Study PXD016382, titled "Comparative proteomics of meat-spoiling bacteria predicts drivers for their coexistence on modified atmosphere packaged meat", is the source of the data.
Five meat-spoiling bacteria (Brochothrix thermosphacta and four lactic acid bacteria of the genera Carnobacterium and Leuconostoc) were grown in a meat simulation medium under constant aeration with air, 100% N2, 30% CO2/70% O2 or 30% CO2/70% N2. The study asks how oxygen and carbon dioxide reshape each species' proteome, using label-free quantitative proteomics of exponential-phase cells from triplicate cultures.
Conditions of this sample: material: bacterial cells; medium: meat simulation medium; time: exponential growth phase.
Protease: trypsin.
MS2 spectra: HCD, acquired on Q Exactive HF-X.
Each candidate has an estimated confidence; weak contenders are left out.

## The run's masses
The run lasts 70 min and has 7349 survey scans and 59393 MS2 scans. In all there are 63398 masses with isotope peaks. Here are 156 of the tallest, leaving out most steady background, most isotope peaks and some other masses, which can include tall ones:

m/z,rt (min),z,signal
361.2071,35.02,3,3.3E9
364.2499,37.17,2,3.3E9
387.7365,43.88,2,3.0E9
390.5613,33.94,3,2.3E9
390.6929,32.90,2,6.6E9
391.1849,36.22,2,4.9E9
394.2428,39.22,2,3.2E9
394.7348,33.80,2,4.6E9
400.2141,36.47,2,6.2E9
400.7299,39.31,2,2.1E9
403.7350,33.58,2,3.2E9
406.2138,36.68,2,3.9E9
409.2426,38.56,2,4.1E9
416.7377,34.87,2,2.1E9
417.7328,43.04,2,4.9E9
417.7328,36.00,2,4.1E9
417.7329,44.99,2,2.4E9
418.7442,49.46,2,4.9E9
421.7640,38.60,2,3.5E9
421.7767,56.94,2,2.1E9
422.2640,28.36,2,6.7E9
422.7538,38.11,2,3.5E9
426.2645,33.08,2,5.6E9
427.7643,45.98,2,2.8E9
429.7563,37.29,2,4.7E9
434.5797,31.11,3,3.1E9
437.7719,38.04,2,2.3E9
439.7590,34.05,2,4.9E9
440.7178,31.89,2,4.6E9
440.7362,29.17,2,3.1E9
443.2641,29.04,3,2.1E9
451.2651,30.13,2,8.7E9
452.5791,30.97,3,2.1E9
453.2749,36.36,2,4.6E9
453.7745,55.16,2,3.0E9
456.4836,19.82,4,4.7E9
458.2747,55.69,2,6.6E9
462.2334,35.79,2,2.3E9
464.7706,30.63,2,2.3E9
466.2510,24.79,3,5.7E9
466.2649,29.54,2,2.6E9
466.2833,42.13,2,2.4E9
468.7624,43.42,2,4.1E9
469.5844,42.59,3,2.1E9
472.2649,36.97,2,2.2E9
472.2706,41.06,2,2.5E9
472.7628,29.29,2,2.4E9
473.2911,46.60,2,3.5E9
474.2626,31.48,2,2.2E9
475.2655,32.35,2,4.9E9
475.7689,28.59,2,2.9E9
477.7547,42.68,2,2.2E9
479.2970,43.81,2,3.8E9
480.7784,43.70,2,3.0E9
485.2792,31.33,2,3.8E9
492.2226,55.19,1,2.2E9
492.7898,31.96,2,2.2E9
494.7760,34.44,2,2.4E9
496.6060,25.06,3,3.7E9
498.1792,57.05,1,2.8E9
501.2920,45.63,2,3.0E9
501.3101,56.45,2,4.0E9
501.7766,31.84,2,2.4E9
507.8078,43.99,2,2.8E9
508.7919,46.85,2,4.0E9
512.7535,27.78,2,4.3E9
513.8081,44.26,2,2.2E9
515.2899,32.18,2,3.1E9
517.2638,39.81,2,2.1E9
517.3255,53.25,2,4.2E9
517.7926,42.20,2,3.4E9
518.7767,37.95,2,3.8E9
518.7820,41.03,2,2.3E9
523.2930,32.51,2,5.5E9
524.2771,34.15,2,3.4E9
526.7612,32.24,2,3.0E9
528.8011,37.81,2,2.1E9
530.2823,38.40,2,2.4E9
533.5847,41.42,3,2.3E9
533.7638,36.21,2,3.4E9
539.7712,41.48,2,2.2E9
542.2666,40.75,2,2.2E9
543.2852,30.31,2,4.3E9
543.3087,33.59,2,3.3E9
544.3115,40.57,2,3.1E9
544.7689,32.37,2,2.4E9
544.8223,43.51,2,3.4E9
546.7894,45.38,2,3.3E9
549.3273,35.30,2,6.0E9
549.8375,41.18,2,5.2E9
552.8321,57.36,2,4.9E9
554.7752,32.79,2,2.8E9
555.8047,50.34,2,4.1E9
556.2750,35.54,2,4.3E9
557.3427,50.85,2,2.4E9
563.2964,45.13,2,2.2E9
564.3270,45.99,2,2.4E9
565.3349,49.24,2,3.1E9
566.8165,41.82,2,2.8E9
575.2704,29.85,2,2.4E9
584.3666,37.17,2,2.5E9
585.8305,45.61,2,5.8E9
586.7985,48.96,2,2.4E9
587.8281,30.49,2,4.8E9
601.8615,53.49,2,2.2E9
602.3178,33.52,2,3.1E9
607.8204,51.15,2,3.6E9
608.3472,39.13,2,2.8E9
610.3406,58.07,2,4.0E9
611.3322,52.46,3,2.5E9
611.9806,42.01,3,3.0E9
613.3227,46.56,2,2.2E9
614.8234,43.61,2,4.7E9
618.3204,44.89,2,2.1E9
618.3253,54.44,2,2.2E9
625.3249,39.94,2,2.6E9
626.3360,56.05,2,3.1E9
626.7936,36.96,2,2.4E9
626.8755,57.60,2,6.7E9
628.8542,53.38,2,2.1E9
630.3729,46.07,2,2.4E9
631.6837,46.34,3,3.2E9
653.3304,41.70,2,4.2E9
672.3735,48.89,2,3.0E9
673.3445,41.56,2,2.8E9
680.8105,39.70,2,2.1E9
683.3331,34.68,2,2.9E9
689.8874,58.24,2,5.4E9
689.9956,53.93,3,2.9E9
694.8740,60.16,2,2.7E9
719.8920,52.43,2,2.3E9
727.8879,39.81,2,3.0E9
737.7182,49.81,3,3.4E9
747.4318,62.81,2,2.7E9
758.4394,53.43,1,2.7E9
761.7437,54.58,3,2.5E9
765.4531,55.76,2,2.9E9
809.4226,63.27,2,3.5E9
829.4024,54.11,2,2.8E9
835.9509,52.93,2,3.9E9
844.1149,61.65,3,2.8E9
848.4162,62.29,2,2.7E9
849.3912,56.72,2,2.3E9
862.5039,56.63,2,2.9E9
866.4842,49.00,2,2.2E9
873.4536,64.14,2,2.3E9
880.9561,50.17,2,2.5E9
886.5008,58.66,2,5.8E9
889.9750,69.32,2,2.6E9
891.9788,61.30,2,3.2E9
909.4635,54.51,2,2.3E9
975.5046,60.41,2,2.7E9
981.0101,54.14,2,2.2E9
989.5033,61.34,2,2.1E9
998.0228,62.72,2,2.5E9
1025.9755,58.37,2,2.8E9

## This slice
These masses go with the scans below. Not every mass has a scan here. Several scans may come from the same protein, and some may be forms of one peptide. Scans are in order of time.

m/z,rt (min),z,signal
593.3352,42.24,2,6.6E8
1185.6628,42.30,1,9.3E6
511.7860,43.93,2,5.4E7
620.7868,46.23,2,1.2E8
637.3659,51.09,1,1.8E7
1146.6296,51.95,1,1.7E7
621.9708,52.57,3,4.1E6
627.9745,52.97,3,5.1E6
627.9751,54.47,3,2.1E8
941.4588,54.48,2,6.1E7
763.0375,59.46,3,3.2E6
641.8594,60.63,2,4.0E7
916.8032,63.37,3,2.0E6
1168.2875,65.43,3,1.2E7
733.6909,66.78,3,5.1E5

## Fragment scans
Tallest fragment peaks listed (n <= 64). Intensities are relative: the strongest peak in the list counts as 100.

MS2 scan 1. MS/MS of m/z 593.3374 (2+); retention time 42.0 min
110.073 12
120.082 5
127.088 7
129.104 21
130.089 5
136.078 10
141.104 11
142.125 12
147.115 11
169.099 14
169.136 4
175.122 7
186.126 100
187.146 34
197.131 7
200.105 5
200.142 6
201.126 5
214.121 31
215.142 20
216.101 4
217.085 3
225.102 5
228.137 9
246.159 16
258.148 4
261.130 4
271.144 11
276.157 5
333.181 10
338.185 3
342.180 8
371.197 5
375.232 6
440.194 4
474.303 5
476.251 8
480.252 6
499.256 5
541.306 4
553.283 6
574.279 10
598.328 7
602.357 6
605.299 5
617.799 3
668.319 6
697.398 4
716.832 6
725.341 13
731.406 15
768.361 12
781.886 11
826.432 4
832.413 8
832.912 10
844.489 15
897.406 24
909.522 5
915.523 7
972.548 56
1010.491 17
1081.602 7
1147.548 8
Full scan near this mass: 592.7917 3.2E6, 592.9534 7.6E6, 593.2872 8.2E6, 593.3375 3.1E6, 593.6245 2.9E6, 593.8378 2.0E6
Interpretation: NVGAIEQVVEK (99%)
Peak identities: 129.10 y1-H2O | 130.09 y1-NH3 | 147.12 y1 | 186.13 a2 | 214.12 b2 | 228.14 internal VGA | 258.15 y2-H2O | 271.14 b3 | 276.16 y2 | 342.18 b4 | 371.20 internal IEQ | 375.23 y3 | 474.30 y4 | 602.36 y5 | 731.41 y6 | 844.49 y7 | 915.52 y8 | 972.55 y9

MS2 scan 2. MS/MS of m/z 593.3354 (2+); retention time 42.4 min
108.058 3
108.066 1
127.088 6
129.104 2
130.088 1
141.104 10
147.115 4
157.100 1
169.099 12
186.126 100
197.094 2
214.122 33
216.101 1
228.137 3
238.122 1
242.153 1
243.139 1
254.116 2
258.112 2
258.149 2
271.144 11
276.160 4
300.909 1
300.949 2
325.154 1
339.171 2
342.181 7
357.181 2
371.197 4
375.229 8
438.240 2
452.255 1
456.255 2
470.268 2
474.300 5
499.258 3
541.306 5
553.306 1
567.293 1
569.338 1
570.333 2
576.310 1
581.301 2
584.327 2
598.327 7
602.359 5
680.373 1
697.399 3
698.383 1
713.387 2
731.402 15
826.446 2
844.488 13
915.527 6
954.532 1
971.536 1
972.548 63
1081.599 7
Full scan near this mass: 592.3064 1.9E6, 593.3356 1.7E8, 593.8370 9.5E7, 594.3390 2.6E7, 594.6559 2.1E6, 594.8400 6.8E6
Same precursor as scan 1 and at about the same time. The peaks in common include that scan's y2, y3, y4, y5, y6, y7, y8 and y9.
Interpretation: NVGAIEQVVEK (99%)
Peak identities: 129.10 y1-H2O | 130.09 y1-NH3 | 147.12 y1 | 157.10 internal VG | 186.13 a2 | 197.09 b2-NH3 | 214.12 b2 | 228.14 internal QV | 242.15 internal GAI | 243.14 internal IE | 254.12 b3-NH3 | 258.11 internal EQ | 258.15 y2-H2O | 271.14 b3 | 276.16 y2 | 325.15 b4-NH3 | 339.17 internal EQV-H2O | 342.18 b4 | 357.18 internal EQV | 371.20 internal IEQ | 375.23 y3 | 438.24 b5-NH3 | 470.27 internal IEQV | 474.30 y4 | 584.33 parent-H2O^2 | 602.36 y5 | 713.39 y6-H2O | 731.40 y6 | 844.49 y7 | 915.53 y8 | 954.53 y9-H2O | 972.55 y9

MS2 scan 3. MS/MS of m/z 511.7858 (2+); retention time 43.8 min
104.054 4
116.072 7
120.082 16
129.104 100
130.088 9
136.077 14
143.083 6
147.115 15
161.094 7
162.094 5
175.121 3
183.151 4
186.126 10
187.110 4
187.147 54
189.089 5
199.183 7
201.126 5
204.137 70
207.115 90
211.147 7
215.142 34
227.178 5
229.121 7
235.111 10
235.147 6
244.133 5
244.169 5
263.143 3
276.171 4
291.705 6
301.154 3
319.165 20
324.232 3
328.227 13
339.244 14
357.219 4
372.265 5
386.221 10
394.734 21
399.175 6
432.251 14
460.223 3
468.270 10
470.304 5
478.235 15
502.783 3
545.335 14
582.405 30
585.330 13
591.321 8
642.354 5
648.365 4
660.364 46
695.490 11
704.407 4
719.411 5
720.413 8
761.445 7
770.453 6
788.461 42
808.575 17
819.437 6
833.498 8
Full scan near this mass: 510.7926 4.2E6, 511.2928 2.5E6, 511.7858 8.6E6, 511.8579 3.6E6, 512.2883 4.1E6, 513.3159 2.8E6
Interpretation: SFKDILDGK (99%)
Peak identities: 120.08 imm F | 129.10 y1-H2O | 130.09 y1-NH3 | 147.12 y1 | 186.13 y2-H2O | 187.11 y2-NH3 | 199.18 internal IL-CO | 201.13 internal DI-CO | 204.14 y2 | 207.12 a2 | 227.18 internal IL | 229.12 internal DI | 235.11 b2 | 244.13 internal KD | 301.15 y3-H2O | 319.17 y3 | 357.22 internal KDI | 386.22 y7-NH3^2 | 394.73 y7^2 | 432.25 y4 | 460.22 b4-H2O | 468.27 y8^2 | 470.30 internal KDIL | 478.24 b4 | 502.78 parent-H2O^2 | 545.34 y5 | 591.32 b5 | 642.35 y6-H2O | 660.36 y6 | 704.41 b6 | 770.45 y7-H2O | 788.46 y7 | 819.44 b7

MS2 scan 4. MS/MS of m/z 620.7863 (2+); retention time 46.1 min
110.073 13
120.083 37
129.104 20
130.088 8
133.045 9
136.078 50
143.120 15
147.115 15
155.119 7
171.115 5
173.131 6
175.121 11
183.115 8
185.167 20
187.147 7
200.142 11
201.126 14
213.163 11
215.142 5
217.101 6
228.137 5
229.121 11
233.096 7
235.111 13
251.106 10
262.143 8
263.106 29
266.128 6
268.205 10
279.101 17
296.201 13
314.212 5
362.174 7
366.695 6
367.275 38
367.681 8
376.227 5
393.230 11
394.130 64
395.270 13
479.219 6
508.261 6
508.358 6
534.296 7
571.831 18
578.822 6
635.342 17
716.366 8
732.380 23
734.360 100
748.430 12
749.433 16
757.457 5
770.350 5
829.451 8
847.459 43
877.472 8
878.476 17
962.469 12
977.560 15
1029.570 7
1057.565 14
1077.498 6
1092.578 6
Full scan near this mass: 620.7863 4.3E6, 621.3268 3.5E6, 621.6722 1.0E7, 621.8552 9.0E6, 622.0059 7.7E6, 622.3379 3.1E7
Interpretation: YDDLPEDAFR (99%)
Peak identities: 120.08 imm F | 136.08 imm Y | 175.12 y1 | 251.11 a2 | 279.10 b2 | 367.68 y6^2 | 393.23 y3 | 394.13 b3 | 508.26 y4 | 734.36 y6 | 962.47 y8 | 1077.50 y9

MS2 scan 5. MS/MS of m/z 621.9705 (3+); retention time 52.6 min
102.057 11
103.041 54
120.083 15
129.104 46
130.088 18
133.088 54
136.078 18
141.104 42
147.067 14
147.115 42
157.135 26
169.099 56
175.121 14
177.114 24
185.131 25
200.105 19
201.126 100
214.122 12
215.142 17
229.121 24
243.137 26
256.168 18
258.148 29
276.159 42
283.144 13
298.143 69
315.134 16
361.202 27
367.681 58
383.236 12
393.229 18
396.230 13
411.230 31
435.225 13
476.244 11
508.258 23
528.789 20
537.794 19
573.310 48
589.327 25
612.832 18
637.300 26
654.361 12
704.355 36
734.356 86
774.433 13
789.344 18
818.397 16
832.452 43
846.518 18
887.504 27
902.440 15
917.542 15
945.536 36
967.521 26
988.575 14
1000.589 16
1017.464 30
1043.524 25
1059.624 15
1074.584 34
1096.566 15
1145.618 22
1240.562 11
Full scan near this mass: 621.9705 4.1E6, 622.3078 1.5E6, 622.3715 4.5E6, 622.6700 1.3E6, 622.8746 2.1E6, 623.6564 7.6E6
Relative to scan 4, this peptide measures about 623.33 Da heavier. The peaks in common include that scan's y1, y3, y4, y6 and y6^2. Moved by the same mass: that scan's b2 to 902.44 (b8 here), b3 to 1017.46 (b9 here).
Interpretation: DILD[Dehydrated]GKYDDLPEDAFR (75%) or DILDGKYD[Dehydrated]DLPEDAFR (5%) or something unlisted (20%)
Too few site-determining ions to place the modification firmly.
Peak identities (first sequence): 102.06 imm E | 120.08 imm F | 136.08 imm Y | 175.12 y1 | 201.13 a2 | 229.12 b2 | 283.14 internal D[Dehydrated]GK | 367.68 y6^2 | 393.23 y3 | 396.23 internal LD[Dehydrated]GK | 508.26 y4 | 637.30 y5 | 734.36 y6 | 818.40 y14^2 | 902.44 b8 | 1017.46 b9 | 1240.56 y10

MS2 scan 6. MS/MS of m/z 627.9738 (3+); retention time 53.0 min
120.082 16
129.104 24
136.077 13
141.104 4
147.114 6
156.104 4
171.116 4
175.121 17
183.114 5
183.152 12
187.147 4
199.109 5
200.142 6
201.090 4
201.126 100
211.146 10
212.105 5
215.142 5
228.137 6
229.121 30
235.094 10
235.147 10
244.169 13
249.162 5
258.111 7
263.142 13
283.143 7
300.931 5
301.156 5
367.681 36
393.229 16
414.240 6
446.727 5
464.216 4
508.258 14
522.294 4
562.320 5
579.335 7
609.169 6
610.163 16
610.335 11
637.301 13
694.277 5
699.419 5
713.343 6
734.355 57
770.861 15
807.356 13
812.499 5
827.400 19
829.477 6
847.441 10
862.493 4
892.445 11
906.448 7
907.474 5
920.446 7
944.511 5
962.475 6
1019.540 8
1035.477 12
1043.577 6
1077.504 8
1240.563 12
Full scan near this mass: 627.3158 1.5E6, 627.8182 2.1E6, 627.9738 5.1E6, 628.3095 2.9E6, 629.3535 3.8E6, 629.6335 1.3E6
Against scan 4, this peptide measures about 641.34 Da heavier. Recurring here: that scan's y1, y3, y4, y6, y6^2, y8 and y9. Moved by the same mass: that scan's b2 to 920.45 (b8 here), b3 to 1035.48 (b9 here).
Interpretation: DILDGKYDDLPEDAFR (99%)
Peak identities: 120.08 imm F | 136.08 imm Y | 175.12 y1 | 183.15 internal LP-CO | 201.13 a2 | 211.15 internal LP | 229.12 b2 | 301.16 internal DGK | 367.68 y6^2 | 393.23 y3 | 414.24 internal LDGK | 464.22 internal DGKY | 508.26 y4 | 637.30 y5 | 713.34 y12^2 | 734.36 y6 | 770.86 y13^2 | 827.40 y14^2 | 847.44 y7 | 920.45 b8 | 962.48 y8 | 1035.48 b9 | 1077.50 y9 | 1240.56 y10

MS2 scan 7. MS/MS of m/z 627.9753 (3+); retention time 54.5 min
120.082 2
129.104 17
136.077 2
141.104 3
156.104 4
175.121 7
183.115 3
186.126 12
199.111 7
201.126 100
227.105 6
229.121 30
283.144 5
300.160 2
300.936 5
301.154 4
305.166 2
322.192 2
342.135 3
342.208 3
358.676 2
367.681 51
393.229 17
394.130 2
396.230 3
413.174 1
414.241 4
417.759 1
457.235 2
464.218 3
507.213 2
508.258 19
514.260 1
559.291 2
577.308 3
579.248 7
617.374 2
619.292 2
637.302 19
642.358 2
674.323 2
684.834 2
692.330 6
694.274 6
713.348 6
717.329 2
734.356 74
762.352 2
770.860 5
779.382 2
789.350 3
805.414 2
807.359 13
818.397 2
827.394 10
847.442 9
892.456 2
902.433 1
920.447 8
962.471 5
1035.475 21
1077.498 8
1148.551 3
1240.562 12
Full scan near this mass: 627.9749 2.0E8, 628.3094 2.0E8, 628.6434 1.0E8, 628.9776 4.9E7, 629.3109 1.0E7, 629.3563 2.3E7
The same precursor as scan 6. Shared peaks include that scan's y6^2, y7, y8, y9, y10, y12^2, y13^2 and y14^2.
Interpretation: DILDGKYDDLPEDAFR (99%)
Peak identities: 120.08 imm F | 136.08 imm Y | 175.12 y1 | 186.13 internal GK | 199.11 internal PE-CO | 201.13 a2 | 227.11 internal PE | 229.12 b2 | 301.15 internal DGK | 305.17 y2-NH3 | 322.19 y2 | 342.14 internal PED | 342.21 b3 | 358.68 y6-H2O^2 | 367.68 y6^2 | 393.23 y3 | 394.13 internal YDD | 413.17 internal PEDA | 414.24 internal LDGK | 457.24 b4 | 464.22 internal DGKY | 507.21 internal YDDL | 508.26 y4 | 514.26 b5 | 619.29 y5-H2O | 637.30 y5 | 642.36 b6 | 684.83 y11^2 | 713.35 y12^2 | 717.33 y6-NH3 | 734.36 y6 | 762.35 y13-NH3^2 | 770.86 y13^2 | 805.41 b7 | 818.40 y14-H2O^2 | 827.39 y14^2 | 847.44 y7 | 892.46 a8 | 902.43 b8-H2O | 920.45 b8 | 962.47 y8 | 1035.48 b9 | 1077.50 y9 | 1148.55 b10 | 1240.56 y10

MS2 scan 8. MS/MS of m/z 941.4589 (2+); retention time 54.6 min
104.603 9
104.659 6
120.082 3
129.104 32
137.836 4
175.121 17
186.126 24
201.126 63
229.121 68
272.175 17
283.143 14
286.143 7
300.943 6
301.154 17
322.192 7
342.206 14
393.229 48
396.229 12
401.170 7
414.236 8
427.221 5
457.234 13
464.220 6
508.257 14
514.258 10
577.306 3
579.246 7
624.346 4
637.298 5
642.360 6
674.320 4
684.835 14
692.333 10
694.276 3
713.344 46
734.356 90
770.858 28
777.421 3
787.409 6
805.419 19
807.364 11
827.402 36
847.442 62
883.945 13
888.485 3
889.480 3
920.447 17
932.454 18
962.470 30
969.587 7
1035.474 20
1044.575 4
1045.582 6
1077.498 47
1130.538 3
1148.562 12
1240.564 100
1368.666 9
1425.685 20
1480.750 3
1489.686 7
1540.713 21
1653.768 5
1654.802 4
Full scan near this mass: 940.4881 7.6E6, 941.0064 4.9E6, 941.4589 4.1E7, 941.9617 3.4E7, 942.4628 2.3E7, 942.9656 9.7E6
Same neutral mass as scan 7, at another charge and at about the same time. Recurring here: scan 7's y7, y8, y9, y10, y11^2, y12^2, y13^2 and y14^2.
Interpretation: DILDGKYDDLPEDAFR (99%)
Peak identities: 120.08 imm F | 175.12 y1 | 186.13 internal GK | 201.13 a2 | 229.12 b2 | 286.14 internal LDG | 301.15 internal DGK | 322.19 y2 | 342.21 b3 | 393.23 y3 | 457.23 b4 | 464.22 internal DGKY | 508.26 y4 | 514.26 b5 | 624.35 b6-H2O | 637.30 y5 | 642.36 b6 | 684.84 y11^2 | 713.34 y12^2 | 734.36 y6 | 770.86 y13^2 | 777.42 a7 | 787.41 b7-H2O | 805.42 b7 | 827.40 y14^2 | 847.44 y7 | 883.95 y15^2 | 920.45 b8 | 932.45 parent-H2O^2 | 962.47 y8 | 1035.47 b9 | 1077.50 y9 | 1148.56 b10 | 1240.56 y10 | 1368.67 y11 | 1425.69 y12 | 1489.69 b13 | 1540.71 y13

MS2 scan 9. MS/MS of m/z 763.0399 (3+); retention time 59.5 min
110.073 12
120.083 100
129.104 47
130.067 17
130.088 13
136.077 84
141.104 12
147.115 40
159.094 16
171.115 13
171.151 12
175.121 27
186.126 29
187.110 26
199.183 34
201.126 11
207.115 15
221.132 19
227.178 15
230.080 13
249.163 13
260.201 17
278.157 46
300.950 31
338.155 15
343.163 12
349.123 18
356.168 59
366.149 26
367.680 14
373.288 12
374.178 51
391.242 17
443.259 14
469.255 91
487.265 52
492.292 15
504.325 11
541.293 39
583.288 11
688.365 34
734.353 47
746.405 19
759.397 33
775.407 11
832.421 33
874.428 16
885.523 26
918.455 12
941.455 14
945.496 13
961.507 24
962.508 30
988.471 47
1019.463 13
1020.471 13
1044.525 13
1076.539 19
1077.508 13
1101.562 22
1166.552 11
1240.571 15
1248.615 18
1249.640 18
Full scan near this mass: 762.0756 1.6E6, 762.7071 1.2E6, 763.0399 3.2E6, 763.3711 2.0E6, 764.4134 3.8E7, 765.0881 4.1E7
Interpretation: [Carbamyl]-SFKDILDGKYDDLPEDAFR (30%) or something unlisted (70%)
Peak identities: 120.08 imm F | 136.08 imm Y | 175.12 y1 | 367.68 y6^2 | 734.35 y6 | 941.46 y16^2

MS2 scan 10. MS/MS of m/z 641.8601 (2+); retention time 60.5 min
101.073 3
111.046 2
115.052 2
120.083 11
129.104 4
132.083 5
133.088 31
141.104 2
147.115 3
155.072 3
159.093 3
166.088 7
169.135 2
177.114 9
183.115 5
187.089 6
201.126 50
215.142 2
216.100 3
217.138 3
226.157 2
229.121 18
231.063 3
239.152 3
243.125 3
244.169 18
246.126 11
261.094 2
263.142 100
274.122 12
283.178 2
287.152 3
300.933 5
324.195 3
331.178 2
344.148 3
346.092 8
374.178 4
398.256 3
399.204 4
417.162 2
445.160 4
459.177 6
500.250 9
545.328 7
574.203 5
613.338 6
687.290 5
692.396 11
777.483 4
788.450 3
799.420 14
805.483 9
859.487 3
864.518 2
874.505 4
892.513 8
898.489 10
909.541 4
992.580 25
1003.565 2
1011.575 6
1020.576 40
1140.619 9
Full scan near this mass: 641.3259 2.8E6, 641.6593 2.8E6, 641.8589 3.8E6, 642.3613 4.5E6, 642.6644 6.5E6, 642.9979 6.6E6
Interpretation: RIQFFLSQPF (99%)
Peak identities: 101.07 imm Q | 120.08 imm F | 166.09 y1 | 263.14 y2 | 374.18 y3-NH3 | 398.26 b3 | 545.33 b4 | 692.40 b5 | 777.48 a6 | 788.45 b6-NH3 | 805.48 b6 | 864.52 a7 | 874.51 b7-H2O | 892.51 b7 | 992.58 a8 | 1020.58 b8

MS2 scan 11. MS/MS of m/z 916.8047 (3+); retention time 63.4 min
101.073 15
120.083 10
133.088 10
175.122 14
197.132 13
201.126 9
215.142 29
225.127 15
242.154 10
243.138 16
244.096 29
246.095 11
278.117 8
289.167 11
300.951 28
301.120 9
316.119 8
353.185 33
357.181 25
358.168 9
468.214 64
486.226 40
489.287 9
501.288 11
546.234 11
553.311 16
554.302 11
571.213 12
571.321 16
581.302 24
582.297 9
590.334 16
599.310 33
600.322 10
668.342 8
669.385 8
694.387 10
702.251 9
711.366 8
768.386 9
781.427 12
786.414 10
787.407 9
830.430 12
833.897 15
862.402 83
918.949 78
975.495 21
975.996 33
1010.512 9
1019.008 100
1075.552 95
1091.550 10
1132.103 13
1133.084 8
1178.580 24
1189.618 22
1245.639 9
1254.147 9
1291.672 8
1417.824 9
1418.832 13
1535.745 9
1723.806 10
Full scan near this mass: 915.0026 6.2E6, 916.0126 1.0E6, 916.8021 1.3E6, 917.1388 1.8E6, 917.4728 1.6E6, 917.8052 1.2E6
Interpretation: ELQDIISILGMDELSDEEKTTVNR (99%)
Peak identities: 101.07 imm Q | 175.12 y1 | 201.13 internal IS | 215.14 a2 | 225.13 b2-H2O | 242.15 internal LQ | 243.14 b2 | 244.10 internal QD | 289.17 y2 | 353.19 b3-H2O | 357.18 internal LQD | 358.17 internal DEL | 468.21 b4-H2O | 486.23 b4 | 489.29 y4 | 571.32 a5 | 581.30 b5-H2O | 590.33 y5 | 599.31 b5 | 694.39 b6-H2O | 781.43 b7-H2O | 833.90 y14^2 | 862.40 y15^2 | 918.95 y16^2 | 975.50 y17^2 | 976.00 y17^2 M+1 | 1019.01 y18^2 | 1075.55 y19^2 | 1091.55 y9 | 1132.10 y20^2 | 1178.58 y10 | 1189.62 y21^2 | 1291.67 y11 | 1535.75 y13 | 1723.81 y15

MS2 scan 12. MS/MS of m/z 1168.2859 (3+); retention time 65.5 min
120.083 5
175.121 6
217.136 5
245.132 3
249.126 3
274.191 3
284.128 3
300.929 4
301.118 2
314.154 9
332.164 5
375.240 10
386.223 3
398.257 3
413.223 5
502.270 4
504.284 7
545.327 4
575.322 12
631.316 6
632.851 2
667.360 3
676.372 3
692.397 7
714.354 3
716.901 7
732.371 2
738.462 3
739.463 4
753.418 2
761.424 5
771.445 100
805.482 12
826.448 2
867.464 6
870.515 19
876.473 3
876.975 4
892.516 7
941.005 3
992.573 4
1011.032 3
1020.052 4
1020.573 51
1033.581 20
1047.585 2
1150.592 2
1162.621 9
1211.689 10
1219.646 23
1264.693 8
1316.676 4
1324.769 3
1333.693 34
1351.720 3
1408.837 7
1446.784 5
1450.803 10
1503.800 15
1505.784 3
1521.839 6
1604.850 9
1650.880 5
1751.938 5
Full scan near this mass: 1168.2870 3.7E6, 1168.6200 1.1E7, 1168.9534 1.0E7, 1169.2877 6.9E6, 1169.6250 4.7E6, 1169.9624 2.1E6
Against scan 10, this peptide measures about 2220.13 Da heavier. The peaks in common include scan 10's b3, b4, b5, b6, b7 and b8.
Interpretation: RIQFFLSQPFSVAETFTGINGEYVPVAETVR (99%)
Peak identities: 120.08 imm F | 175.12 y1 | 217.14 internal PF-CO | 245.13 internal PF | 249.13 internal TF | 274.19 y2 | 301.12 internal NGE | 314.15 internal PFS-H2O | 332.16 internal PFS | 375.24 y3 | 386.22 y7^2 | 398.26 b3 | 502.27 internal PFSVA | 504.28 y4 | 545.33 b4 | 575.32 y5 | 631.32 internal PFSVAE | 632.85 b10^2 | 667.36 b11-H2O^2 | 676.37 b11^2 | 692.40 b5 | 716.90 b12-H2O^2 | 761.42 b13^2 | 771.45 y7 | 805.48 b6 | 867.46 b15-H2O^2 | 870.52 y8 | 876.47 b15^2 | 876.98 b15^2 M+1 | 892.52 b7 | 941.01 b16-H2O^2 | 1020.57 b8 | 1033.58 y9 | 1162.62 y10 | 1219.65 y11 | 1264.69 b10 | 1316.68 y12-NH3 | 1333.69 y12 | 1446.78 y13 | 1450.80 b12 | 1503.80 y14 | 1521.84 b13 | 1604.85 y15 | 1650.88 b14 | 1751.94 b15

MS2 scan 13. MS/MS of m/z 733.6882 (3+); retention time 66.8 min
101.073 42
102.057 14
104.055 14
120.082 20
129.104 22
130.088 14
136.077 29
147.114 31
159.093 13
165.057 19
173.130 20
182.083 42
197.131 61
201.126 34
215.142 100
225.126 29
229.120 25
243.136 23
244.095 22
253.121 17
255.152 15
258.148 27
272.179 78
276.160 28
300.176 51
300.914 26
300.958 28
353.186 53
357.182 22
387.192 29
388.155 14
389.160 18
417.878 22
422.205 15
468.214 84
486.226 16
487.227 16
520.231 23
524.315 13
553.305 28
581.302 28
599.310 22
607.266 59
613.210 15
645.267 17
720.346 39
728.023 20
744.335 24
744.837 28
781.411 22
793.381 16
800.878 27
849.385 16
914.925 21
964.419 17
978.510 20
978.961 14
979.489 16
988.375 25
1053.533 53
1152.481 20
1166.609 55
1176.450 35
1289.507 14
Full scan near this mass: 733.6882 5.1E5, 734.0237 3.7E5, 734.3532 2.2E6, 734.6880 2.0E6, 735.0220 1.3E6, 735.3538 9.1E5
Interpretation: none found

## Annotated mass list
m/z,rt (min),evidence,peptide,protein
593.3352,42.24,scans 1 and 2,NVGAIEQVVEK,atpD
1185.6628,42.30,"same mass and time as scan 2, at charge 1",NVGAIEQVVEK,atpD
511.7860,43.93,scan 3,SFKDILDGK,atpD
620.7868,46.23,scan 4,YDDLPEDAFR,atpD
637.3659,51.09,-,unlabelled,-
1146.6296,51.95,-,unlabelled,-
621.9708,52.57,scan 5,DILD[Dehydrated]GKYDDLPEDAFR (site uncertain),atpD
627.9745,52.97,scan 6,DILDGKYDDLPEDAFR,atpD
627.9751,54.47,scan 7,DILDGKYDDLPEDAFR,atpD
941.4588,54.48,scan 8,DILDGKYDDLPEDAFR,atpD
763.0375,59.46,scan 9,[Carbamyl]-SFKDILDGKYDDLPEDAFR (only a guess),"atpD, if the peptide is right"
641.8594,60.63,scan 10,RIQFFLSQPF,atpD
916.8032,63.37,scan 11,ELQDIISILGMDELSDEEKTTVNR,atpD
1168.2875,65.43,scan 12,RIQFFLSQPFSVAETFTGINGEYVPVAETVR,atpD
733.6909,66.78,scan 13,unlabelled,-

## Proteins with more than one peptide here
- Scans 1, 2, 3, 4, 5, 6, 7, 8, 10, 11 and 12: 7 peptides of ATP synthase subunit beta (atpD, A0A9Q3SXF9). These scans cover residues 374-397 and 400-460 of its 466 residues. Scan 9 may belong here too.